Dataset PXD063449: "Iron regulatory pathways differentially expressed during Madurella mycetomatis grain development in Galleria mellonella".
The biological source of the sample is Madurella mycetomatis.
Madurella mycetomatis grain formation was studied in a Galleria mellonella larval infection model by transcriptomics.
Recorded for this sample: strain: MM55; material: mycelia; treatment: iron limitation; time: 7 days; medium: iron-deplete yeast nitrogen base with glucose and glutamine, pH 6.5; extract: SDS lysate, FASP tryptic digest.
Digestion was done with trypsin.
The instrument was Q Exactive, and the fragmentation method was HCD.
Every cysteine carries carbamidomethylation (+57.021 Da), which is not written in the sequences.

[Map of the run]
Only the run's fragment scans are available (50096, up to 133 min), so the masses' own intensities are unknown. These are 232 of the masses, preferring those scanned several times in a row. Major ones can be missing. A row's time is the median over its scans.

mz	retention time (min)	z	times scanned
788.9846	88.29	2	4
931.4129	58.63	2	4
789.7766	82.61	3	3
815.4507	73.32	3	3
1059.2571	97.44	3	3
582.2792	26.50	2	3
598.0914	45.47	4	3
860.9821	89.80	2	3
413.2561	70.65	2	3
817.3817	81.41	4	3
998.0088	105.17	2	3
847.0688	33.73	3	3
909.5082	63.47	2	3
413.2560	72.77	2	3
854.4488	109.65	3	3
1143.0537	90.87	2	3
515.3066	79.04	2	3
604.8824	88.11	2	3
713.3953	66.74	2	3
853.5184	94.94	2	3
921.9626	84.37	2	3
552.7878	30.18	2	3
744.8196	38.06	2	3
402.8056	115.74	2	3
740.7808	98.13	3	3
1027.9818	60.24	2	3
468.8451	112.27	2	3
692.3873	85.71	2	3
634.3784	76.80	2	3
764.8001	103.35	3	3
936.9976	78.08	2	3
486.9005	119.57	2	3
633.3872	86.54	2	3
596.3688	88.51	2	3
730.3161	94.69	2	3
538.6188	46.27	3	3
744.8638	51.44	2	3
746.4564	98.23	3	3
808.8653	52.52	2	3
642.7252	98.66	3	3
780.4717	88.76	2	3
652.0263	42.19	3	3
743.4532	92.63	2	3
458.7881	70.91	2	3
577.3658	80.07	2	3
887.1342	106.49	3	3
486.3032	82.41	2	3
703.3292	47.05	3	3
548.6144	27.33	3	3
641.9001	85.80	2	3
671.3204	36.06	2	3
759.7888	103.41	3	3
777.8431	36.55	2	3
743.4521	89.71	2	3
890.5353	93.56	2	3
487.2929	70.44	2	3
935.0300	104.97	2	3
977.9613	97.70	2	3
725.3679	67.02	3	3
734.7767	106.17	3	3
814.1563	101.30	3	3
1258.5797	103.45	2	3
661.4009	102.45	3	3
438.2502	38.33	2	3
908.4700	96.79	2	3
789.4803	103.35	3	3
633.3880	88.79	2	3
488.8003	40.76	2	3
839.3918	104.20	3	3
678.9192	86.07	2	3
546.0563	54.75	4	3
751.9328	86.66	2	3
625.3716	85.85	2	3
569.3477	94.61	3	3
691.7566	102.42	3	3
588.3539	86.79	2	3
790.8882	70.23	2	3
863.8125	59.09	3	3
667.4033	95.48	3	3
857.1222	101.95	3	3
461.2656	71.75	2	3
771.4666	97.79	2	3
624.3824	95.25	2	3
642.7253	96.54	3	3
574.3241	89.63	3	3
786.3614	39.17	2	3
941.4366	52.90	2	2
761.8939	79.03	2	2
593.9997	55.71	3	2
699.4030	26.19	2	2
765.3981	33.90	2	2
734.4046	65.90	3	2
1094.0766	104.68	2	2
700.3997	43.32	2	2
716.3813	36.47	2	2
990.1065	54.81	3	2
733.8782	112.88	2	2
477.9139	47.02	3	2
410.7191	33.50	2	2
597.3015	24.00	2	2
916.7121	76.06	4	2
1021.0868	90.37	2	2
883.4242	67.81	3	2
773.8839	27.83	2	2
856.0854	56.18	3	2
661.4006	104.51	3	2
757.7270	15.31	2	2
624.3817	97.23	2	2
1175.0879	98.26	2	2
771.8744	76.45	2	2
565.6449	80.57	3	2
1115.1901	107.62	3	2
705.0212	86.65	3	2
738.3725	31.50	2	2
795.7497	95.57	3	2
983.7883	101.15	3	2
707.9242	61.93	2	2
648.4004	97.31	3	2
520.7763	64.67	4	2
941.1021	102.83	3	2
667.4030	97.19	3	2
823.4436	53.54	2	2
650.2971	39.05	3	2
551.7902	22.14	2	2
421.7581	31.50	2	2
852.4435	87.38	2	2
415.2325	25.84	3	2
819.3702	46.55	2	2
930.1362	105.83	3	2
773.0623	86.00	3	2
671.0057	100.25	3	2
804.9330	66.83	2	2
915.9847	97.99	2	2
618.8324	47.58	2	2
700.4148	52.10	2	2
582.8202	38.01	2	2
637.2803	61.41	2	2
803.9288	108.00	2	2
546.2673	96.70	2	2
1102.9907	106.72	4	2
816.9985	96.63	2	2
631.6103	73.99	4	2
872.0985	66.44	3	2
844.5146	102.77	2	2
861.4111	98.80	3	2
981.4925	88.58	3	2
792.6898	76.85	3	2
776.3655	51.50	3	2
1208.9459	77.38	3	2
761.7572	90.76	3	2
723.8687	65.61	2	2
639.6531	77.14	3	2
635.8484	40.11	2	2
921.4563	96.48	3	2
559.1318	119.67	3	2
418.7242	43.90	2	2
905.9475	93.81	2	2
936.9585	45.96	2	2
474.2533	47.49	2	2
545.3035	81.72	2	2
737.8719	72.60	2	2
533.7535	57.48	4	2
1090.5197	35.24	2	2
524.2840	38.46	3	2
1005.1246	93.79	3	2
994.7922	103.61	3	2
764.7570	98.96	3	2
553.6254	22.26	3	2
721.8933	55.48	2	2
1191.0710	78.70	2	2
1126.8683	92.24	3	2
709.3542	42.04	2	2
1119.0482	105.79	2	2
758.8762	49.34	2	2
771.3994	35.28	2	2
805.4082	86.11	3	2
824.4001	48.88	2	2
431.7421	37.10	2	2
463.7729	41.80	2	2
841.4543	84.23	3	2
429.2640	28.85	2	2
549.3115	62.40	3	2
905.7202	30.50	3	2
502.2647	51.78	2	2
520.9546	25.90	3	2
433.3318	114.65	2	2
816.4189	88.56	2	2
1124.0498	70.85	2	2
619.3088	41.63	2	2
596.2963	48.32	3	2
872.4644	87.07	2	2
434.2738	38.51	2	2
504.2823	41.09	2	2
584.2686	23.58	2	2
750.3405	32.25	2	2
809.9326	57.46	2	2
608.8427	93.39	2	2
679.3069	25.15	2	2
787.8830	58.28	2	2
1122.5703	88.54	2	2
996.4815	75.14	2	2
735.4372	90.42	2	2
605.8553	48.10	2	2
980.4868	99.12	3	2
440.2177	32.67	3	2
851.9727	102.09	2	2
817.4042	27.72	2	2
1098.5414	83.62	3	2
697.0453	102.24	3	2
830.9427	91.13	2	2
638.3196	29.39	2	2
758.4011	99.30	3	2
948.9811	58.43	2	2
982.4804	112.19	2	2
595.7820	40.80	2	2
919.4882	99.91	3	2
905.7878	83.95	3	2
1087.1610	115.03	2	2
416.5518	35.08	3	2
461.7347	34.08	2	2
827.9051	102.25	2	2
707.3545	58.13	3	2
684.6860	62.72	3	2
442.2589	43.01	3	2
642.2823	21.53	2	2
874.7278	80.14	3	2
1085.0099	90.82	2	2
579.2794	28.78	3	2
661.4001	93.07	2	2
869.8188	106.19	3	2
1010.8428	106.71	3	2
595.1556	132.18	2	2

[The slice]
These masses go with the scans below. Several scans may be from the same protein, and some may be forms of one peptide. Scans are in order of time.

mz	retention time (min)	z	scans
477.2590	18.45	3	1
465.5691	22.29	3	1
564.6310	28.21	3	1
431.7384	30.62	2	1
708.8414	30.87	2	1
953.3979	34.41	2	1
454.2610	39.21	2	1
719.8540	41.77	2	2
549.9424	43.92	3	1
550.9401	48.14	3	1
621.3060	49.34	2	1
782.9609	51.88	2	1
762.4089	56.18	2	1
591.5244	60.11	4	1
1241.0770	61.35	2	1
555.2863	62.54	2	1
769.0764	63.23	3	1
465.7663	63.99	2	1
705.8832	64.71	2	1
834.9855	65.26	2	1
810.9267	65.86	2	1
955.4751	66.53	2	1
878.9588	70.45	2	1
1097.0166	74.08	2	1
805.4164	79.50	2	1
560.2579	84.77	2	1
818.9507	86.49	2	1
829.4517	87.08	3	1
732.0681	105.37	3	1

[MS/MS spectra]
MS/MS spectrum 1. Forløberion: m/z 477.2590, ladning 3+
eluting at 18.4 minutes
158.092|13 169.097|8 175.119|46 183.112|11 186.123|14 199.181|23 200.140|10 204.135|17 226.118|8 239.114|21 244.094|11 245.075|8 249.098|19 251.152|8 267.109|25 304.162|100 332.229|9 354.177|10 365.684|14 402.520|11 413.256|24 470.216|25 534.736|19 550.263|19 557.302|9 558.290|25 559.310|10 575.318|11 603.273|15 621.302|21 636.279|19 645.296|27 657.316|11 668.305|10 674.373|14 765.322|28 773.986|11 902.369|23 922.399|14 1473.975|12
Peptide: GKQVEDVVQDKGK - 0.98
Ion assignments:
158.092|13 [unknown] 169.097|8 [b2-NH3] 175.119|46 [unknown] 183.112|11 [unknown] 186.123|14 [b2] 199.181|23 [unknown] 200.140|10 [unknown] 204.135|17 [y2] 226.118|8 [unknown] 239.114|21 [unknown] 244.094|11 [unknown] 245.075|8 [unknown] 249.098|19 [unknown] 251.152|8 [unknown] 267.109|25 [unknown] 304.162|100 [unknown] 332.229|9 [y3] 354.177|10 [unknown] 365.684|14 [unknown] 402.520|11 [unknown] 413.256|24 [b4] 470.216|25 [unknown] 534.736|19 [unknown] 550.263|19 [unknown] 557.302|9 [y5-H2O] 558.290|25 [y5-NH3] 559.310|10 [unknown] 575.318|11 [y5] 603.273|15 [unknown] 621.302|21 [unknown] 636.279|19 [unknown] 645.296|27 [unknown] 657.316|11 [b6] 668.305|10 [unknown] 674.373|14 [y6] 765.322|28 [unknown] 773.986|11 [unknown] 902.369|23 [unknown] 922.399|14 [unknown] 1473.975|12 [unknown]

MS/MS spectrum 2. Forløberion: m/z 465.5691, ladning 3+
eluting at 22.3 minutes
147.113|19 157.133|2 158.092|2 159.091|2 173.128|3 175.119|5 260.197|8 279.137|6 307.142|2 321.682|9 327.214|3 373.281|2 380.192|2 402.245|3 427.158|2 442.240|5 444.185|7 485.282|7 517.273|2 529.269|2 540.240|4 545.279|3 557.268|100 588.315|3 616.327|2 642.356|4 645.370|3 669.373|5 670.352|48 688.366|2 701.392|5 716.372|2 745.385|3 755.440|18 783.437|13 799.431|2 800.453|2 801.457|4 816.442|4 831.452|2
Peptide: IEHWNVAQNAGR - 0.90
Ion assignments:
147.113|19 [unknown] 157.133|2 [unknown] 158.092|2 [y1-NH3] 159.091|2 [immonium W] 173.128|3 [unknown] 175.119|5 [y1] 260.197|8 [unknown] 279.137|6 [unknown] 307.142|2 [unknown] 321.682|9 [unknown] 327.214|3 [unknown] 373.281|2 [unknown] 380.192|2 [b3] 402.245|3 [unknown] 427.158|2 [unknown] 442.240|5 [unknown] 444.185|7 [unknown] 485.282|7 [unknown] 517.273|2 [unknown] 529.269|2 [unknown] 540.240|4 [unknown] 545.279|3 [y5] 557.268|100 [unknown] 588.315|3 [unknown] 616.327|2 [y6] 642.356|4 [unknown] 645.370|3 [unknown] 669.373|5 [unknown] 670.352|48 [unknown] 688.366|2 [unknown] 701.392|5 [unknown] 716.372|2 [unknown] 745.385|3 [unknown] 755.440|18 [unknown] 783.437|13 [unknown] 799.431|2 [unknown] 800.453|2 [unknown] 801.457|4 [unknown] 816.442|4 [unknown] 831.452|2 [unknown]
Likely interfering peptide: IGRDDILK/2 at m/z 465.27, with 147.11: y1, 260.20: y2, 327.21: b3, 373.28: y3, 442.24: b4, 557.27: b5, 670.35: b6, 783.44: b7

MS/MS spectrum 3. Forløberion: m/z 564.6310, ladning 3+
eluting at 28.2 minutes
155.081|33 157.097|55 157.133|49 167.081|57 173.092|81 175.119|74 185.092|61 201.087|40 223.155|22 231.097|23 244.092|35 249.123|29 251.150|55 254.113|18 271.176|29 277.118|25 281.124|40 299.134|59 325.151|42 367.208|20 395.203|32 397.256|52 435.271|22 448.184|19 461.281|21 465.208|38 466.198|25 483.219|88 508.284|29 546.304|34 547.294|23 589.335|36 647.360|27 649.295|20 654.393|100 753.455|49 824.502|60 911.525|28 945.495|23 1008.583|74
Peptide: AEPSPSNPSAVGSIHLK picked at isotope +1 - 0.90
Ion assignments:
155.081|33 [unknown] 157.097|55 [unknown] 157.133|49 [unknown] 167.081|57 [unknown] 173.092|81 [a2] 175.119|74 [unknown] 185.092|61 [unknown] 201.087|40 [b2] 223.155|22 [unknown] 231.097|23 [unknown] 244.092|35 [unknown] 249.123|29 [unknown] 251.150|55 [unknown] 254.113|18 [unknown] 271.176|29 [unknown] 277.118|25 [unknown] 281.124|40 [int PSN-H2O] 299.134|59 [int PSN] 325.151|42 [unknown] 367.208|20 [unknown] 395.203|32 [int GSIH] 397.256|52 [y3] 435.271|22 [unknown] 448.184|19 [unknown] 461.281|21 [unknown] 465.208|38 [unknown] 466.198|25 [unknown] 483.219|88 [int PSPSN] 508.284|29 [unknown] 546.304|34 [unknown] 547.294|23 [unknown] 589.335|36 [unknown] 647.360|27 [unknown] 649.295|20 [unknown] 654.393|100 [y6] 753.455|49 [y7] 824.502|60 [y8] 911.525|28 [y9] 945.495|23 [unknown] 1008.583|74 [y10]

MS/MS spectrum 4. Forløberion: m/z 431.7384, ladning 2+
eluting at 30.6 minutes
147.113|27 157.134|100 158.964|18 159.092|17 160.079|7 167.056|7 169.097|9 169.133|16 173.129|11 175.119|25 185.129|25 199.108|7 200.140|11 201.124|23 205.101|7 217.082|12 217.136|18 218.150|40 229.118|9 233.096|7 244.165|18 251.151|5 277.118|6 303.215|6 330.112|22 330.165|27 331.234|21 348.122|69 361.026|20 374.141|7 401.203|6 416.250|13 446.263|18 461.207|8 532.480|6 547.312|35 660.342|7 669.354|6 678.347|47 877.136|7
Peptide: ALMTDLAK - 0.98
Ion assignments:
147.113|27 [y1] 157.134|100 [a2] 158.964|18 [unknown] 159.092|17 [unknown] 160.079|7 [unknown] 167.056|7 [unknown] 169.097|9 [unknown] 169.133|16 [unknown] 173.129|11 [unknown] 175.119|25 [unknown] 185.129|25 [b2] 199.108|7 [unknown] 200.140|11 [y2-H2O] 201.124|23 [y2-NH3] 205.101|7 [int MT-CO] 217.082|12 [int TD] 217.136|18 [unknown] 218.150|40 [y2] 229.118|9 [int DL] 233.096|7 [int MT] 244.165|18 [unknown] 251.151|5 [unknown] 277.118|6 [unknown] 303.215|6 [unknown] 330.112|22 [int MTD-H2O] 330.165|27 [int TDL] 331.234|21 [y3] 348.122|69 [int MTD] 361.026|20 [unknown] 374.141|7 [unknown] 401.203|6 [int TDLA] 416.250|13 [unknown] 446.263|18 [y4] 461.207|8 [int LMTD] 532.480|6 [unknown] 547.312|35 [y5] 660.342|7 [y6-H2O] 669.354|6 [unknown] 678.347|47 [y6] 877.136|7 [unknown]

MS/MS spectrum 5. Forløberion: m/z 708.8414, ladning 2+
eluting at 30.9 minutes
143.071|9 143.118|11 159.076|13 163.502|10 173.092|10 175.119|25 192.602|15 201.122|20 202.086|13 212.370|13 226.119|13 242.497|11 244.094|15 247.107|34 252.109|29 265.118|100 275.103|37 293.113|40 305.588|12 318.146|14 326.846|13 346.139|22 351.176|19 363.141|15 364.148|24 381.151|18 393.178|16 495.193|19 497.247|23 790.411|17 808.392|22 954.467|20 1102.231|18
Peptide: unidentified

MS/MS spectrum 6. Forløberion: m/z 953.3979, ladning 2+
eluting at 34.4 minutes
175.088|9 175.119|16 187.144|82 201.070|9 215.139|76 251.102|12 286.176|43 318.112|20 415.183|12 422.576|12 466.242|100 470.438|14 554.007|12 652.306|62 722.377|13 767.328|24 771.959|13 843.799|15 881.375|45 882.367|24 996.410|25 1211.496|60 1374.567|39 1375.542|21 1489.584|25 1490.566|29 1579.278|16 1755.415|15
Peptide: unassigned

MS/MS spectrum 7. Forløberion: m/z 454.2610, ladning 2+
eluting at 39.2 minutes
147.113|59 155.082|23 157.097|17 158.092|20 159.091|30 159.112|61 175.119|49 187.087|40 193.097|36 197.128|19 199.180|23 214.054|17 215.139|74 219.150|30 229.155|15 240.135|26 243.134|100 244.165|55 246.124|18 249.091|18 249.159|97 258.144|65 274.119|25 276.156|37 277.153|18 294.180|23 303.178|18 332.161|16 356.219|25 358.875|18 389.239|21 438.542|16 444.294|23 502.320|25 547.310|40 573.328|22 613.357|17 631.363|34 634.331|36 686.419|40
Peptide: YIELLEK - 0.98
Ion assignments:
147.113|59 [y1] 155.082|23 [unknown] 157.097|17 [unknown] 158.092|20 [unknown] 159.091|30 [unknown] 159.112|61 [unknown] 175.119|49 [unknown] 187.087|40 [unknown] 193.097|36 [unknown] 197.128|19 [unknown] 199.180|23 [unknown] 214.054|17 [unknown] 215.139|74 [unknown] 219.150|30 [unknown] 229.155|15 [unknown] 240.135|26 [unknown] 243.134|100 [unknown] 244.165|55 [unknown] 246.124|18 [unknown] 249.091|18 [unknown] 249.159|97 [a2] 258.144|65 [y2-H2O] 274.119|25 [unknown] 276.156|37 [y2] 277.153|18 [b2] 294.180|23 [unknown] 303.178|18 [unknown] 332.161|16 [unknown] 356.219|25 [int IEL] 358.875|18 [unknown] 389.239|21 [y3] 438.542|16 [unknown] 444.294|23 [unknown] 502.320|25 [y4] 547.310|40 [unknown] 573.328|22 [unknown] 613.357|17 [y5-H2O] 631.363|34 [y5] 634.331|36 [unknown] 686.419|40 [unknown]

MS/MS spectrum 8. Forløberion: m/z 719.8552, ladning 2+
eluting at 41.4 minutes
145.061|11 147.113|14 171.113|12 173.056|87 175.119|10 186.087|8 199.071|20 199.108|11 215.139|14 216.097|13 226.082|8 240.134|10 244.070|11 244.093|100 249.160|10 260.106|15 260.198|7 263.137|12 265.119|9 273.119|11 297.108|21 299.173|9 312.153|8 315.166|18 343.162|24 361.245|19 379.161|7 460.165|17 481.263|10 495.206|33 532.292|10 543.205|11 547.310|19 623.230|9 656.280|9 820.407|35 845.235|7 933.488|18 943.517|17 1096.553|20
Peptide: DGAVYITGDADTIK - 0.99
Ion assignments:
145.061|11 [a2] 147.113|14 [y1] 171.113|12 [int AV] 173.056|87 [b2] 175.119|10 [unknown] 186.087|8 [unknown] 199.071|20 [unknown] 199.108|11 [unknown] 215.139|14 [int IT] 216.097|13 [a3] 226.082|8 [b3-H2O] 240.134|10 [unknown] 244.070|11 [unknown] 244.093|100 [b3] 249.160|10 [unknown] 260.106|15 [unknown] 260.198|7 [y2] 263.137|12 [int VY] 265.119|9 [unknown] 273.119|11 [unknown] 297.108|21 [unknown] 299.173|9 [unknown] 312.153|8 [unknown] 315.166|18 [a4] 343.162|24 [b4] 361.245|19 [y3] 379.161|7 [unknown] 460.165|17 [unknown] 481.263|10 [unknown] 495.206|33 [unknown] 532.292|10 [unknown] 543.205|11 [unknown] 547.310|19 [y5] 623.230|9 [unknown] 656.280|9 [unknown] 820.407|35 [y8] 845.235|7 [unknown] 933.488|18 [y9] 943.517|17 [unknown] 1096.553|20 [y10]

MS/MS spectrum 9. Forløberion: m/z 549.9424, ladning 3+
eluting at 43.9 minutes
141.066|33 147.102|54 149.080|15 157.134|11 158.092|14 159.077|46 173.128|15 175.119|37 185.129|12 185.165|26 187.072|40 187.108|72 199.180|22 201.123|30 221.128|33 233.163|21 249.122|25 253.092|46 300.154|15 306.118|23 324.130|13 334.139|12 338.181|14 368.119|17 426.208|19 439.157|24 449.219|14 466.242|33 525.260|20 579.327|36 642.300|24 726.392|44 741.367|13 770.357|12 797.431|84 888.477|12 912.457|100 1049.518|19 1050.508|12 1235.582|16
Peptide: GEILADHDAFIQYR - 0.99
Ion assignments:
141.066|33 [unknown] 147.102|54 [unknown] 149.080|15 [unknown] 157.134|11 [int LA-CO] 158.092|14 [y1-NH3] 159.077|46 [a2] 173.128|15 [unknown] 175.119|37 [y1] 185.129|12 [int LA] 185.165|26 [unknown] 187.072|40 [b2] 187.108|72 [unknown] 199.180|22 [unknown] 201.123|30 [unknown] 221.128|33 [unknown] 233.163|21 [unknown] 249.122|25 [unknown] 253.092|46 [int DH] 300.154|15 [b3] 306.118|23 [unknown] 324.130|13 [int ADH] 334.139|12 [int DAF] 338.181|14 [y2] 368.119|17 [int DHD] 426.208|19 [unknown] 439.157|24 [int ADHD] 449.219|14 [y3-NH3] 466.242|33 [y3] 525.260|20 [y8++] 579.327|36 [y4] 642.300|24 [unknown] 726.392|44 [y5] 741.367|13 [unknown] 770.357|12 [unknown] 797.431|84 [y6] 888.477|12 [unknown] 912.457|100 [y7] 1049.518|19 [y8] 1050.508|12 [unknown] 1235.582|16 [y10]

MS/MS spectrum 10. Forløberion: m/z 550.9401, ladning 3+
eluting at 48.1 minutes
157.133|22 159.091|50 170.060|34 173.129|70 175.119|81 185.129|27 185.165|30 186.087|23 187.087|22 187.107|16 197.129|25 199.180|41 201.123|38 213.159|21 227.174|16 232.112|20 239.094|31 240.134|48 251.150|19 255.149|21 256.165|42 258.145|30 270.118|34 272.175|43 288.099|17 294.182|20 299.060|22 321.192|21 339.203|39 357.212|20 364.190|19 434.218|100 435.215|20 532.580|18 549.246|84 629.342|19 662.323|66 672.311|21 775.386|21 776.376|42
Peptide: EKVWGQFNLDCVR - 0.99
Ion assignments:
157.133|22 [unknown] 159.091|50 [immonium W] 170.060|34 [unknown] 173.129|70 [unknown] 175.119|81 [y1] 185.129|27 [unknown] 185.165|30 [unknown] 186.087|23 [int GQ] 187.087|22 [unknown] 187.107|16 [unknown] 197.129|25 [unknown] 199.180|41 [unknown] 201.123|38 [unknown] 213.159|21 [unknown] 227.174|16 [unknown] 232.112|20 [unknown] 239.094|31 [unknown] 240.134|48 [b2-H2O] 251.150|19 [unknown] 255.149|21 [unknown] 256.165|42 [unknown] 258.145|30 [b2] 270.118|34 [unknown] 272.175|43 [unknown] 288.099|17 [unknown] 294.182|20 [unknown] 299.060|22 [unknown] 321.192|21 [unknown] 339.203|39 [b3-H2O] 357.212|20 [b3] 364.190|19 [unknown] 434.218|100 [y3] 435.215|20 [unknown] 532.580|18 [unknown] 549.246|84 [y4] 629.342|19 [unknown] 662.323|66 [y5] 672.311|21 [unknown] 775.386|21 [unknown] 776.376|42 [y6]

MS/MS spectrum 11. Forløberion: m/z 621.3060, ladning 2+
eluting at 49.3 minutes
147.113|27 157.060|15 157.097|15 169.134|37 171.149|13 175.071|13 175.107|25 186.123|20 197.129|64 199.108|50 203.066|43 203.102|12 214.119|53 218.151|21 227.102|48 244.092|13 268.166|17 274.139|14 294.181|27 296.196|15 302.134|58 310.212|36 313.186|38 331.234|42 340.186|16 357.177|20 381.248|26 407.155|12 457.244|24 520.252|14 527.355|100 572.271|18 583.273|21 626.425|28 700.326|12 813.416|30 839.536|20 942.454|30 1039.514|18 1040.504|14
Peptide: TTPELQDYFK - 0.99
Ion assignments:
147.113|27 [y1] 157.060|15 [unknown] 157.097|15 [unknown] 169.134|37 [unknown] 171.149|13 [unknown] 175.071|13 [unknown] 175.107|25 [a2] 186.123|20 [unknown] 197.129|64 [unknown] 199.108|50 [unknown] 203.066|43 [unknown] 203.102|12 [b2] 214.119|53 [unknown] 218.151|21 [unknown] 227.102|48 [unknown] 244.092|13 [unknown] 268.166|17 [unknown] 274.139|14 [unknown] 294.181|27 [y2] 296.196|15 [unknown] 302.134|58 [unknown] 310.212|36 [unknown] 313.186|38 [unknown] 331.234|42 [unknown] 340.186|16 [int PEL] 357.177|20 [int LQD] 381.248|26 [unknown] 407.155|12 [int QDY] 457.244|24 [y3] 520.252|14 [y8++] 527.355|100 [unknown] 572.271|18 [y4] 583.273|21 [int PELQD] 626.425|28 [unknown] 700.326|12 [y5] 813.416|30 [y6] 839.536|20 [unknown] 942.454|30 [y7] 1039.514|18 [y8] 1040.504|14 [unknown]

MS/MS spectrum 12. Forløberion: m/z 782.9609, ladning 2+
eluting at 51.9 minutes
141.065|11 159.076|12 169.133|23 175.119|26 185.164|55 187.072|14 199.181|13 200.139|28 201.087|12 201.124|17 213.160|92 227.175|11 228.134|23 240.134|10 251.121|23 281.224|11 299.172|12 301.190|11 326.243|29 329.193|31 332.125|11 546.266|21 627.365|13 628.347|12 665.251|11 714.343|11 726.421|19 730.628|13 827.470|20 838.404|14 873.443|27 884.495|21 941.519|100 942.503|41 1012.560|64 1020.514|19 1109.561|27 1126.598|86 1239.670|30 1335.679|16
Peptide: VLLLNAGGTVQAVGPR - 0.99
Ion assignments:
141.065|11 [int GT-H2O] 159.076|12 [int GT] 169.133|23 [unknown] 175.119|26 [y1] 185.164|55 [a2] 187.072|14 [unknown] 199.181|13 [int LL-CO] 200.139|28 [int LN-CO] 201.087|12 [unknown] 201.124|17 [int TV] 213.160|92 [b2] 227.175|11 [int LL] 228.134|23 [int LN] 240.134|10 [unknown] 251.121|23 [unknown] 281.224|11 [unknown] 299.172|12 [int LNA] 301.190|11 [unknown] 326.243|29 [b3] 329.193|31 [y3] 332.125|11 [unknown] 546.266|21 [unknown] 627.365|13 [y6] 628.347|12 [unknown] 665.251|11 [unknown] 714.343|11 [unknown] 726.421|19 [y7] 730.628|13 [unknown] 827.470|20 [y8] 838.404|14 [unknown] 873.443|27 [unknown] 884.495|21 [y9] 941.519|100 [y10] 942.503|41 [unknown] 1012.560|64 [y11] 1020.514|19 [unknown] 1109.561|27 [y12-NH3] 1126.598|86 [y12] 1239.670|30 [y13] 1335.679|16 [unknown]

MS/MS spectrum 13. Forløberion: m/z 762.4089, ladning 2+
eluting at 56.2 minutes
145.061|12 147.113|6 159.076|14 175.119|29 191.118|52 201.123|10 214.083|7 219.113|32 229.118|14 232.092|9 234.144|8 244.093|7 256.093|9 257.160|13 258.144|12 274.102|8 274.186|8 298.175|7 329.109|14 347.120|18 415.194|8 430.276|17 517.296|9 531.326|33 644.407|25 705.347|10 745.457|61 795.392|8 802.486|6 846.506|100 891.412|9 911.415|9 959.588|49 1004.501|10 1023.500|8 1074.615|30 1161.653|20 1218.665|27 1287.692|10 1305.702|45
Peptide: FASGSDLTTLTGVVR - 0.99
Ion assignments:
145.061|12 [int SG] 147.113|6 [unknown] 159.076|14 [int AS] 175.119|29 [y1] 191.118|52 [a2] 201.123|10 [int DL-CO] 214.083|7 [int SGS-H2O] 219.113|32 [b2] 229.118|14 [int DL] 232.092|9 [int SGS] 234.144|8 [unknown] 244.093|7 [unknown] 256.093|9 [unknown] 257.160|13 [y2-NH3] 258.144|12 [int TGV] 274.102|8 [unknown] 274.186|8 [y2] 298.175|7 [unknown] 329.109|14 [unknown] 347.120|18 [int SGSD] 415.194|8 [unknown] 430.276|17 [y4] 517.296|9 [unknown] 531.326|33 [y5] 644.407|25 [y6] 705.347|10 [unknown] 745.457|61 [y7] 795.392|8 [unknown] 802.486|6 [unknown] 846.506|100 [y8] 891.412|9 [unknown] 911.415|9 [unknown] 959.588|49 [y9] 1004.501|10 [unknown] 1023.500|8 [unknown] 1074.615|30 [y10] 1161.653|20 [y11] 1218.665|27 [y12] 1287.692|10 [y13-H2O] 1305.702|45 [y13]

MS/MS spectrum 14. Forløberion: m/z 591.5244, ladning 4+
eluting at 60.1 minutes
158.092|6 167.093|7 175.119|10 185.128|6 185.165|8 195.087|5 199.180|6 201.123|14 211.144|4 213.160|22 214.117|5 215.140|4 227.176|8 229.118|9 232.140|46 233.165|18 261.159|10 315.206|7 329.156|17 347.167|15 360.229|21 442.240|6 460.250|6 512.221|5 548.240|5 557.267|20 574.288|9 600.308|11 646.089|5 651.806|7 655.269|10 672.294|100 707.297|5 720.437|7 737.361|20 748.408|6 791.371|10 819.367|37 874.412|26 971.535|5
Peptide: RGDIDDFIESFGHHYNLN(+0.98)GR - 0.99
Ion assignments:
158.092|6 [y1-NH3] 167.093|7 [int GH-CO] 175.119|10 [y1] 185.128|6 [unknown] 185.165|8 [unknown] 195.087|5 [int GH] 199.180|6 [unknown] 201.123|14 [int DI-CO] 211.144|4 [unknown] 213.160|22 [unknown] 214.117|5 [unknown] 215.140|4 [unknown] 227.176|8 [unknown] 229.118|9 [int DI] 232.140|46 [y2] 233.165|18 [int FI-CO] 261.159|10 [int FI] 315.206|7 [unknown] 329.156|17 [b3] 347.167|15 [y3] 360.229|21 [unknown] 442.240|6 [b4] 460.250|6 [y4] 512.221|5 [unknown] 548.240|5 [unknown] 557.267|20 [b5] 574.288|9 [y5] 600.308|11 [unknown] 646.089|5 [unknown] 651.806|7 [y11++] 655.269|10 [b6-NH3] 672.294|100 [b6] 707.297|5 [unknown] 720.437|7 [unknown] 737.361|20 [y6] 748.408|6 [unknown] 791.371|10 [a7] 819.367|37 [b7] 874.412|26 [y7] 971.535|5 [unknown]

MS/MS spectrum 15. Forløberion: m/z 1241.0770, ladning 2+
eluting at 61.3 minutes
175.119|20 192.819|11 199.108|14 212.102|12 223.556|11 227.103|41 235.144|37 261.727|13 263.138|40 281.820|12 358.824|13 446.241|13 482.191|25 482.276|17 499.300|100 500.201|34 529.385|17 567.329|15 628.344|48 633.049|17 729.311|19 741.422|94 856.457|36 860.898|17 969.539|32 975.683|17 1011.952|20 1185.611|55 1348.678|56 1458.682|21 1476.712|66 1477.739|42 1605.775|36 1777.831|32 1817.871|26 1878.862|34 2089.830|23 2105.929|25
Peptide: VYNPETGDEGAYSELDIEGPGLR - 0.99
Ion assignments:
175.119|20 [y1] 192.819|11 [unknown] 199.108|14 [int PE-CO] 212.102|12 [int NP] 223.556|11 [unknown] 227.103|41 [int PE] 235.144|37 [a2] 261.727|13 [unknown] 263.138|40 [b2] 281.820|12 [unknown] 358.824|13 [unknown] 446.241|13 [unknown] 482.191|25 [unknown] 482.276|17 [y5-NH3] 499.300|100 [y5] 500.201|34 [int PETGD] 529.385|17 [unknown] 567.329|15 [unknown] 628.344|48 [y6] 633.049|17 [unknown] 729.311|19 [unknown] 741.422|94 [y7] 856.457|36 [y8] 860.898|17 [y16++] 969.539|32 [y9] 975.683|17 [unknown] 1011.952|20 [unknown] 1185.611|55 [y11] 1348.678|56 [y12] 1458.682|21 [unknown] 1476.712|66 [y14] 1477.739|42 [unknown] 1605.775|36 [y15] 1777.831|32 [y17] 1817.871|26 [unknown] 1878.862|34 [y18] 2089.830|23 [unknown] 2105.929|25 [unknown]

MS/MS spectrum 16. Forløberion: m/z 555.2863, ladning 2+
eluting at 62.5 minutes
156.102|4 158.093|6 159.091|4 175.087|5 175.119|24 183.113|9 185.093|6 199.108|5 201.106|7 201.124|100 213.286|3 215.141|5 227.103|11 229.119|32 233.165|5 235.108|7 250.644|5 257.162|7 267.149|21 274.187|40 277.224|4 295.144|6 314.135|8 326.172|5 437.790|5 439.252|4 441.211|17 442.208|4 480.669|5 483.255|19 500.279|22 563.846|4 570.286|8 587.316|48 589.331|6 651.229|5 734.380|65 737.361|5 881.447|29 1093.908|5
Peptide: DLFFSPEVR - 0.99
Ion assignments:
156.102|4 [unknown] 158.093|6 [y1-NH3] 159.091|4 [unknown] 175.087|5 [unknown] 175.119|24 [y1] 183.113|9 [unknown] 185.093|6 [int SP] 199.108|5 [int PE-CO] 201.106|7 [unknown] 201.124|100 [a2] 213.286|3 [unknown] 215.141|5 [unknown] 227.103|11 [int PE] 229.119|32 [b2] 233.165|5 [unknown] 235.108|7 [int FS] 250.644|5 [y4++] 257.162|7 [y2-NH3] 267.149|21 [int FF-CO] 274.187|40 [y2] 277.224|4 [unknown] 295.144|6 [int FF] 314.135|8 [int SPE] 326.172|5 [int PEV] 437.790|5 [unknown] 439.252|4 [unknown] 441.211|17 [unknown] 442.208|4 [unknown] 480.669|5 [unknown] 483.255|19 [y4-NH3] 500.279|22 [y4] 563.846|4 [unknown] 570.286|8 [y5-NH3] 587.316|48 [y5] 589.331|6 [unknown] 651.229|5 [unknown] 734.380|65 [y6] 737.361|5 [unknown] 881.447|29 [y7] 1093.908|5 [unknown]

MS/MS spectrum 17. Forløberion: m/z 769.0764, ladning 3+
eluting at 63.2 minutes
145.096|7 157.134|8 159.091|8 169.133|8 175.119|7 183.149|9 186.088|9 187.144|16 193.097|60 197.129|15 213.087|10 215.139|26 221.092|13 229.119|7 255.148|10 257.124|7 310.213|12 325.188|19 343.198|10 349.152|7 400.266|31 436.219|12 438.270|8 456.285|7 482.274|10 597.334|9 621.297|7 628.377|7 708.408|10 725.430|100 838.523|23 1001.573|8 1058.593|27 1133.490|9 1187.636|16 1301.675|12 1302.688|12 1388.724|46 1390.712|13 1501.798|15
Peptide: GYQGAITLISNEGYLPIDRPK - 0.99
Ion assignments:
145.096|7 [unknown] 157.134|8 [unknown] 159.091|8 [unknown] 169.133|8 [unknown] 175.119|7 [unknown] 183.149|9 [unknown] 186.088|9 [int QG] 187.144|16 [int IT-CO] 193.097|60 [a2] 197.129|15 [int IT-H2O] 213.087|10 [unknown] 215.139|26 [int IT] 221.092|13 [b2] 229.119|7 [int ID] 255.148|10 [unknown] 257.124|7 [int QGA] 310.213|12 [unknown] 325.188|19 [unknown] 343.198|10 [int GAIT] 349.152|7 [b3] 400.266|31 [y3] 436.219|12 [unknown] 438.270|8 [unknown] 456.285|7 [unknown] 482.274|10 [int PIDR] 597.334|9 [unknown] 621.297|7 [unknown] 628.377|7 [y5] 708.408|10 [y6-NH3] 725.430|100 [y6] 838.523|23 [y7] 1001.573|8 [y8] 1058.593|27 [y9] 1133.490|9 [unknown] 1187.636|16 [y10] 1301.675|12 [y11] 1302.688|12 [y11 isotope] 1388.724|46 [y12] 1390.712|13 [unknown] 1501.798|15 [y13]

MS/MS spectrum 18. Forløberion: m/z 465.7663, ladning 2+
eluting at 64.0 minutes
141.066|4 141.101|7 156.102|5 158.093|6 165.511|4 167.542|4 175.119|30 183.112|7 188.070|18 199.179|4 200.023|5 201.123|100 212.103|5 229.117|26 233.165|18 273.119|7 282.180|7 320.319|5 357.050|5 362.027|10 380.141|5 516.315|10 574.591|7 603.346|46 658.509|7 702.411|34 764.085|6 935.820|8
Peptide: DLVSLLDR - 0.99
Ion assignments:
141.066|4 [unknown] 141.101|7 [unknown] 156.102|5 [unknown] 158.093|6 [y1-NH3] 165.511|4 [unknown] 167.542|4 [unknown] 175.119|30 [y1] 183.112|7 [unknown] 188.070|18 [unknown] 199.179|4 [unknown] 200.023|5 [unknown] 201.123|100 [a2] 212.103|5 [unknown] 229.117|26 [b2] 233.165|18 [unknown] 273.119|7 [y2-NH3] 282.180|7 [unknown] 320.319|5 [unknown] 357.050|5 [unknown] 362.027|10 [unknown] 380.141|5 [unknown] 516.315|10 [y4] 574.591|7 [unknown] 603.346|46 [y5] 658.509|7 [unknown] 702.411|34 [y6] 764.085|6 [unknown] 935.820|8 [unknown]

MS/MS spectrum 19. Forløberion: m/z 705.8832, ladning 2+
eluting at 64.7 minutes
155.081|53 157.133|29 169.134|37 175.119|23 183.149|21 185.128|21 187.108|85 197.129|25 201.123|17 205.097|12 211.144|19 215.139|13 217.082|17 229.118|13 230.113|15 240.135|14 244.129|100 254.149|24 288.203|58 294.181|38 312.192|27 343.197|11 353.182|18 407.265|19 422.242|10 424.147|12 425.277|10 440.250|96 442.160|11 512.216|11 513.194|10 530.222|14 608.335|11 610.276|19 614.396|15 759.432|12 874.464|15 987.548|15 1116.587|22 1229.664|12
Peptide: no reliable match

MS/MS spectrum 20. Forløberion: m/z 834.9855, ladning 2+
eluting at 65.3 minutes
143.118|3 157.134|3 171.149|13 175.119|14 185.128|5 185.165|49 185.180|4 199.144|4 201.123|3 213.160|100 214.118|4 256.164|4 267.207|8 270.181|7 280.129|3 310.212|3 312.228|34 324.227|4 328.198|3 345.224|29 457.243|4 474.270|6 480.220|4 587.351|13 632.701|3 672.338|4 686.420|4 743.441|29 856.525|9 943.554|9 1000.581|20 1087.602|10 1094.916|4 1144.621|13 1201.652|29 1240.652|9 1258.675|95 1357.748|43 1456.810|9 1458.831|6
Peptide: VLVVGGGSGSLGVIEGLR - 0.99
Ion assignments:
143.118|3 [unknown] 157.134|3 [unknown] 171.149|13 [int VV-CO] 175.119|14 [y1] 185.128|5 [unknown] 185.165|49 [a2] 185.180|4 [unknown] 199.144|4 [int VV] 201.123|3 [int SL] 213.160|100 [b2] 214.118|4 [int VGG] 256.164|4 [int VVG] 267.207|8 [unknown] 270.181|7 [int LGV] 280.129|3 [unknown] 310.212|3 [unknown] 312.228|34 [b3] 324.227|4 [unknown] 328.198|3 [y3-NH3] 345.224|29 [y3] 457.243|4 [y4-NH3] 474.270|6 [y4] 480.220|4 [unknown] 587.351|13 [y5] 632.701|3 [unknown] 672.338|4 [unknown] 686.420|4 [y6] 743.441|29 [y7] 856.525|9 [y8] 943.554|9 [y9] 1000.581|20 [y10] 1087.602|10 [y11] 1094.916|4 [unknown] 1144.621|13 [unknown] 1201.652|29 [y13] 1240.652|9 [unknown] 1258.675|95 [y14] 1357.748|43 [y15] 1456.810|9 [y16] 1458.831|6 [unknown]

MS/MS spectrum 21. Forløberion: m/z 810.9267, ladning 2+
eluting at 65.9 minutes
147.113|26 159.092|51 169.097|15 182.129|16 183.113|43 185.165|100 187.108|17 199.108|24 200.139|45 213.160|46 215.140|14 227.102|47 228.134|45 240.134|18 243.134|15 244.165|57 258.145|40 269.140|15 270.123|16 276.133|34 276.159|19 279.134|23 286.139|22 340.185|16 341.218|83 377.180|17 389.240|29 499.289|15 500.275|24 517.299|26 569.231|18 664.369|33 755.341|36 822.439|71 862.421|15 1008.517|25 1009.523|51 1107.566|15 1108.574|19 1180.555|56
Peptide: LVQVGDWGTFQIEK picked at isotope +1 - 0.99
Ion assignments:
147.113|26 [y1] 159.092|51 [immonium W] 169.097|15 [unknown] 182.129|16 [unknown] 183.113|43 [unknown] 185.165|100 [a2] 187.108|17 [unknown] 199.108|24 [unknown] 200.139|45 [int VQ-CO] 213.160|46 [b2] 215.140|14 [int IE-CO] 227.102|47 [unknown] 228.134|45 [int VQ] 240.134|18 [unknown] 243.134|15 [int IE] 244.165|57 [unknown] 258.145|40 [y2-H2O] 269.140|15 [unknown] 270.123|16 [unknown] 276.133|34 [int FQ] 276.159|19 [y2] 279.134|23 [unknown] 286.139|22 [unknown] 340.185|16 [unknown] 341.218|83 [b3] 377.180|17 [int TFQ] 389.240|29 [y3] 499.289|15 [y4-H2O] 500.275|24 [y4-NH3] 517.299|26 [y4] 569.231|18 [unknown] 664.369|33 [y5] 755.341|36 [unknown] 822.439|71 [y7] 862.421|15 [unknown] 1008.517|25 [y8] 1009.523|51 [y8 isotope] 1107.566|15 [unknown] 1108.574|19 [unknown] 1180.555|56 [y10]

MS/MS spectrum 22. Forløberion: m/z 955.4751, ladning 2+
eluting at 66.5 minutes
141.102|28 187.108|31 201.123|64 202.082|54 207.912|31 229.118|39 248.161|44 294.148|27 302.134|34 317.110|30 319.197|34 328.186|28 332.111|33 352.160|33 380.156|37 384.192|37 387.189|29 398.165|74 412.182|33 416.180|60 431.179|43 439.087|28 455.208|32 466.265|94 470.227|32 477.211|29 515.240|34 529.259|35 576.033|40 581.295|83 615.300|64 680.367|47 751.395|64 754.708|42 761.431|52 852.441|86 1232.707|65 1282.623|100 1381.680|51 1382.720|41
Peptide: GGSVDIVSDEVTAVDFATK - 0.99
Ion assignments:
141.102|28 [unknown] 187.108|31 [int SV] 201.123|64 [int VT] 202.082|54 [b3] 207.912|31 [unknown] 229.118|39 [int DI] 248.161|44 [y2] 294.148|27 [unknown] 302.134|34 [int SVD] 317.110|30 [unknown] 319.197|34 [y3] 328.186|28 [int VDI] 332.111|33 [int SDE] 352.160|33 [unknown] 380.156|37 [unknown] 384.192|37 [unknown] 387.189|29 [int TAVD] 398.165|74 [b5-H2O] 412.182|33 [unknown] 416.180|60 [b5] 431.179|43 [int VSDE] 439.087|28 [unknown] 455.208|32 [unknown] 466.265|94 [y4] 470.227|32 [unknown] 477.211|29 [unknown] 515.240|34 [unknown] 529.259|35 [b6] 576.033|40 [unknown] 581.295|83 [y5] 615.300|64 [unknown] 680.367|47 [y6] 751.395|64 [y7] 754.708|42 [unknown] 761.431|52 [unknown] 852.441|86 [y8] 1232.707|65 [unknown] 1282.623|100 [y12] 1381.680|51 [y13] 1382.720|41 [unknown]

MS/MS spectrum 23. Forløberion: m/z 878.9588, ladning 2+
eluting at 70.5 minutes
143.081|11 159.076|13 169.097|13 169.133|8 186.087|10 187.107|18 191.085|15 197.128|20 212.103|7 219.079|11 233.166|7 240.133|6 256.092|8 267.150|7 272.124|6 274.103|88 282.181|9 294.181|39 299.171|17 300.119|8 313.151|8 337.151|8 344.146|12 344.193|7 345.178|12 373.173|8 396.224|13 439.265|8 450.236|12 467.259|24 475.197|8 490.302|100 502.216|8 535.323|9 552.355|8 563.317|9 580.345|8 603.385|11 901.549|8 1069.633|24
Peptide: TGDVEDAPALNALPVFK - 0.99
Ion assignments:
143.081|11 [unknown] 159.076|13 [b2] 169.097|13 [int AP] 169.133|8 [int PV-CO] 186.087|10 [int NA] 187.107|18 [unknown] 191.085|15 [unknown] 197.128|20 [int PV] 212.103|7 [unknown] 219.079|11 [unknown] 233.166|7 [unknown] 240.133|6 [int APA] 256.092|8 [b3-H2O] 267.150|7 [unknown] 272.124|6 [int GDV] 274.103|88 [b3] 282.181|9 [int PAL] 294.181|39 [y2] 299.171|17 [int ALN] 300.119|8 [unknown] 313.151|8 [unknown] 337.151|8 [unknown] 344.146|12 [int DVE] 344.193|7 [int PVF] 345.178|12 [a4] 373.173|8 [b4] 396.224|13 [int PALN] 439.265|8 [unknown] 450.236|12 [unknown] 467.259|24 [int PALNA] 475.197|8 [unknown] 490.302|100 [y4] 502.216|8 [b5] 535.323|9 [y10++] 552.355|8 [unknown] 563.317|9 [unknown] 580.345|8 [int PALNAL] 603.385|11 [y5] 901.549|8 [y8] 1069.633|24 [y10]

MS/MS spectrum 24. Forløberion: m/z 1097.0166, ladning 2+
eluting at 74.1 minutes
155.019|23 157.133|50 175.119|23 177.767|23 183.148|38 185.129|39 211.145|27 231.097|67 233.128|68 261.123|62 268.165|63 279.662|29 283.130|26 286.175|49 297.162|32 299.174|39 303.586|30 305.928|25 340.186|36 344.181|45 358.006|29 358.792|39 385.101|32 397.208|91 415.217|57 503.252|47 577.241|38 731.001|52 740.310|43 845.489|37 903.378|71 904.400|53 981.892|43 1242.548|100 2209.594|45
Peptide: AITELPYYPLEYYGDEEK - 0.90
Ion assignments:
155.019|23 [unknown] 157.133|50 [a2] 175.119|23 [unknown] 177.767|23 [unknown] 183.148|38 [unknown] 185.129|39 [b2] 211.145|27 [unknown] 231.097|67 [unknown] 233.128|68 [unknown] 261.123|62 [unknown] 268.165|63 [b3-H2O] 279.662|29 [unknown] 283.130|26 [unknown] 286.175|49 [b3] 297.162|32 [unknown] 299.174|39 [unknown] 303.586|30 [unknown] 305.928|25 [unknown] 340.186|36 [int ELP] 344.181|45 [int ITE] 358.006|29 [unknown] 358.792|39 [unknown] 385.101|32 [unknown] 397.208|91 [b4-H2O] 415.217|57 [b4] 503.252|47 [int ELPY] 577.241|38 [y5] 731.001|52 [unknown] 740.310|43 [y6] 845.489|37 [unknown] 903.378|71 [y7] 904.400|53 [unknown] 981.892|43 [unknown] 1242.548|100 [y10] 2209.594|45 [unknown]

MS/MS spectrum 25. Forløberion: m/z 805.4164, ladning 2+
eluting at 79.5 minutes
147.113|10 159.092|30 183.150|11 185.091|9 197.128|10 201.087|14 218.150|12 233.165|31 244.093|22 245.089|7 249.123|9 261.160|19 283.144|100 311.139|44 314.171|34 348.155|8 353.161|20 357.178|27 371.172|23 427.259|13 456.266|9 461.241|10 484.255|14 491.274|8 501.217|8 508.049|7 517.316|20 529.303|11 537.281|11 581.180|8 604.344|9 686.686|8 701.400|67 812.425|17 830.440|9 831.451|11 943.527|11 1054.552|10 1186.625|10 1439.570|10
Peptide: YFLDQLEPSWIAK - 0.99
Ion assignments:
147.113|10 [y1] 159.092|30 [immonium W] 183.150|11 [unknown] 185.091|9 [int PS] 197.128|10 [unknown] 201.087|14 [unknown] 218.150|12 [y2] 233.165|31 [int FL-CO] 244.093|22 [int DQ] 245.089|7 [unknown] 249.123|9 [unknown] 261.160|19 [int FL] 283.144|100 [a2] 311.139|44 [b2] 314.171|34 [unknown] 348.155|8 [unknown] 353.161|20 [int PSW-H2O] 357.178|27 [int LDQ] 371.172|23 [int PSW] 427.259|13 [unknown] 456.266|9 [unknown] 461.241|10 [unknown] 484.255|14 [int PSWI] 491.274|8 [unknown] 501.217|8 [unknown] 508.049|7 [unknown] 517.316|20 [y4] 529.303|11 [unknown] 537.281|11 [unknown] 581.180|8 [unknown] 604.344|9 [y5] 686.686|8 [unknown] 701.400|67 [y6] 812.425|17 [y7-H2O] 830.440|9 [y7] 831.451|11 [unknown] 943.527|11 [y8] 1054.552|10 [y9-NH3] 1186.625|10 [y10] 1439.570|10 [unknown]

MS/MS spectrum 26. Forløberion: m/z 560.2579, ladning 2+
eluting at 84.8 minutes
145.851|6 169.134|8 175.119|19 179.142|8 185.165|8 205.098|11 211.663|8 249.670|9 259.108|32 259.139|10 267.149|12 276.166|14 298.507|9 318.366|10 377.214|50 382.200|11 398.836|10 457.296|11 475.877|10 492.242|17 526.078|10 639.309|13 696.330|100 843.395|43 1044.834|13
Peptide: (+42.01)-SFFGFDTTR - 0.99
Ion assignments:
145.851|6 [unknown] 169.134|8 [unknown] 175.119|19 [y1] 179.142|8 [unknown] 185.165|8 [unknown] 205.098|11 [int FG] 211.663|8 [unknown] 249.670|9 [unknown] 259.108|32 [b2-H2O] 259.139|10 [y2-NH3] 267.149|12 [unknown] 276.166|14 [y2] 298.507|9 [unknown] 318.366|10 [unknown] 377.214|50 [y3] 382.200|11 [unknown] 398.836|10 [unknown] 457.296|11 [unknown] 475.877|10 [unknown] 492.242|17 [y4] 526.078|10 [unknown] 639.309|13 [y5] 696.330|100 [y6] 843.395|43 [y7] 1044.834|13 [unknown]

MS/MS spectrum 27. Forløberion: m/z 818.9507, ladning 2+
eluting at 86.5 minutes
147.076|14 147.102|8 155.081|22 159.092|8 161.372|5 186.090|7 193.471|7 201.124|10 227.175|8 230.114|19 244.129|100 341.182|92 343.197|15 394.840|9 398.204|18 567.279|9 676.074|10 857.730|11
Peptide: TQLQGGLDILSLGPPQ - 0.90
Ion assignments:
147.076|14 [y1] 147.102|8 [unknown] 155.081|22 [int GP] 159.092|8 [unknown] 161.372|5 [unknown] 186.090|7 [unknown] 193.471|7 [unknown] 201.124|10 [int LS] 227.175|8 [int IL] 230.114|19 [b2] 244.129|100 [y2] 341.182|92 [y3] 343.197|15 [b3] 394.840|9 [unknown] 398.204|18 [y4] 567.279|9 [unknown] 676.074|10 [unknown] 857.730|11 [unknown]

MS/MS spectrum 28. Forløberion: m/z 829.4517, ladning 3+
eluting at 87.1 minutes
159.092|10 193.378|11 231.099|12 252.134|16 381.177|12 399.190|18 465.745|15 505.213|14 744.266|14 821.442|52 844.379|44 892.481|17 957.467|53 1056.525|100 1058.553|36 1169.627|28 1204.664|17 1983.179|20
Peptide: DGTRLDADLVILGVGVAPATEYLK - 0.90
Ion assignments:
159.092|10 [unknown] 193.378|11 [unknown] 231.099|12 [int TE] 252.134|16 [unknown] 381.177|12 [unknown] 399.190|18 [int PATE] 465.745|15 [unknown] 505.213|14 [unknown] 744.266|14 [unknown] 821.442|52 [y7] 844.379|44 [b8] 892.481|17 [y8] 957.467|53 [b9] 1056.525|100 [b10] 1058.553|36 [unknown] 1169.627|28 [b11] 1204.664|17 [y12] 1983.179|20 [unknown]

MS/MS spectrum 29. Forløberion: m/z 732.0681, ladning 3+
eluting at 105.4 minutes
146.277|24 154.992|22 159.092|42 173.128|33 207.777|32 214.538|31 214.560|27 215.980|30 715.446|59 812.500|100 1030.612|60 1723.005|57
Peptide: VTTFDTLWTVFAPGTLVVAR - 0.60
Ion assignments:
146.277|24 [unknown] 154.992|22 [unknown] 159.092|42 [immonium W] 173.128|33 [a2] 207.777|32 [unknown] 214.538|31 [unknown] 214.560|27 [unknown] 215.980|30 [unknown] 715.446|59 [y7] 812.500|100 [y8] 1030.612|60 [y10] 1723.005|57 [unknown]

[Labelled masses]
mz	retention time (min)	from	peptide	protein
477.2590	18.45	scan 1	GKQVEDVVQDKGK	Transitional endoplasmic reticulum ATPase 1 (A0A175WBX4)
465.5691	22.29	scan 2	IEHWNVAQNAGR	Apoptosis-inducing factor 1 (A0A175VVJ6)
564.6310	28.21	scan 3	AEPSPSNPSAVGSIHLK picked at isotope +1	Apoptosis-inducing factor 1 (A0A175VVJ6)
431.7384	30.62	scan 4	ALMTDLAK	Apoptosis-inducing factor 1 (A0A175VVJ6)
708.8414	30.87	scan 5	unlabelled	-
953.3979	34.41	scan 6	unlabelled	-
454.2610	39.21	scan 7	YIELLEK	Transitional endoplasmic reticulum ATPase 1 (A0A175WBX4)
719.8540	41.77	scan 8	DGAVYITGDADTIK	Apoptosis-inducing factor 1 (A0A175VVJ6)
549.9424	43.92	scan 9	GEILADHDAFIQYR	Transitional endoplasmic reticulum ATPase 1 (A0A175WBX4)
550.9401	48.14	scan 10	EKVWGQFNLDCVR	Transitional endoplasmic reticulum ATPase 1 (A0A175WBX4)
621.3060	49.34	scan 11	TTPELQDYFK	Transitional endoplasmic reticulum ATPase 1 (A0A175WBX4)
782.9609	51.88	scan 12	VLLLNAGGTVQAVGPR	Apoptosis-inducing factor 1 (A0A175VVJ6)
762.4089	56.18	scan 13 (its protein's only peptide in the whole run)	FASGSDLTTLTGVVR	Ribosome biogenesis protein tsr1 (A0A175WBT5) (rests on one peptide)
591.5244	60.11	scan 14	RGDIDDFIESFGHHYNLN(+0.98)GR	Transitional endoplasmic reticulum ATPase 1 (A0A175WBX4)
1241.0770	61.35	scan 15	VYNPETGDEGAYSELDIEGPGLR	Transitional endoplasmic reticulum ATPase 1 (A0A175WBX4)
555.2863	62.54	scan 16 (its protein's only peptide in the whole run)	DLFFSPEVR	Flap endonuclease 1 (A0A175VXQ3) (rests on one peptide)
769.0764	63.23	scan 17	GYQGAITLISNEGYLPIDRPK	Apoptosis-inducing factor 1 (A0A175VVJ6)
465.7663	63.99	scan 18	DLVSLLDR	Transitional endoplasmic reticulum ATPase 1 (A0A175WBX4)
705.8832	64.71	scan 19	unlabelled	-
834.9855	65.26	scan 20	VLVVGGGSGSLGVIEGLR	Apoptosis-inducing factor 1 (A0A175VVJ6)
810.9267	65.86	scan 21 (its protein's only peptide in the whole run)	LVQVGDWGTFQIEK picked at isotope +1	Ribosome biogenesis protein tsr1 (A0A175WBT5) (rests on one peptide)
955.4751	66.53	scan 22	GGSVDIVSDEVTAVDFATK	Apoptosis-inducing factor 1 (A0A175VVJ6)
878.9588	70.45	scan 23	TGDVEDAPALNALPVFK	Apoptosis-inducing factor 1 (A0A175VVJ6)
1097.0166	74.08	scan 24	AITELPYYPLEYYGDEEK	Transitional endoplasmic reticulum ATPase 1 (A0A175WBX4)
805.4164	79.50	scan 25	YFLDQLEPSWIAK	Transitional endoplasmic reticulum ATPase 1 (A0A175WBX4)
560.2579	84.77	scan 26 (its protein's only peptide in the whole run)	(+42.01)-SFFGFDTTR	DNA topoisomerase 2-associated protein pat1 (A0A175WAJ8) (rests on one peptide)
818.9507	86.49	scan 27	TQLQGGLDILSLGPPQ	Apoptosis-inducing factor 1 (A0A175VVJ6)
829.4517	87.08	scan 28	DGTRLDADLVILGVGVAPATEYLK	Apoptosis-inducing factor 1 (A0A175VVJ6)
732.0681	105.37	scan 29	VTTFDTLWTVFAPGTLVVAR (uncertain)	Transitional endoplasmic reticulum ATPase 1 (A0A175WBX4), if the peptide is right

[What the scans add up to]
- Scans 1, 7, 9, 10, 11, 14, 15, 18, 24 and 25: 10 peptides of Transitional endoplasmic reticulum ATPase 1 (MMYC01_201577, A0A175WBX4). These scans cover residues 20-26, 111-133, 184-191, 194-203, 290-307, 388-401, 465-477, 516-528 and 666-698 of its 765 residues. Scan 29 may belong here too.
- Scans 2, 3, 4, 8, 12, 17, 20, 22, 23, 27 and 28: 11 peptides of Apoptosis-inducing factor 1 (MMYC01_208310, A0A175VVJ6). These scans cover residues 32-47, 79-95, 100-113, 131-148, 151-171, 175-182, 193-211, 335-375, 425-436 and 527-542 of its 542 residues.
- Scans 13 and 21: 2 peptides of Ribosome biogenesis protein tsr1 (MMYC01_202106, A0A175WBT5). These scans cover residues 264-278 and 287-300 of its 316 residues.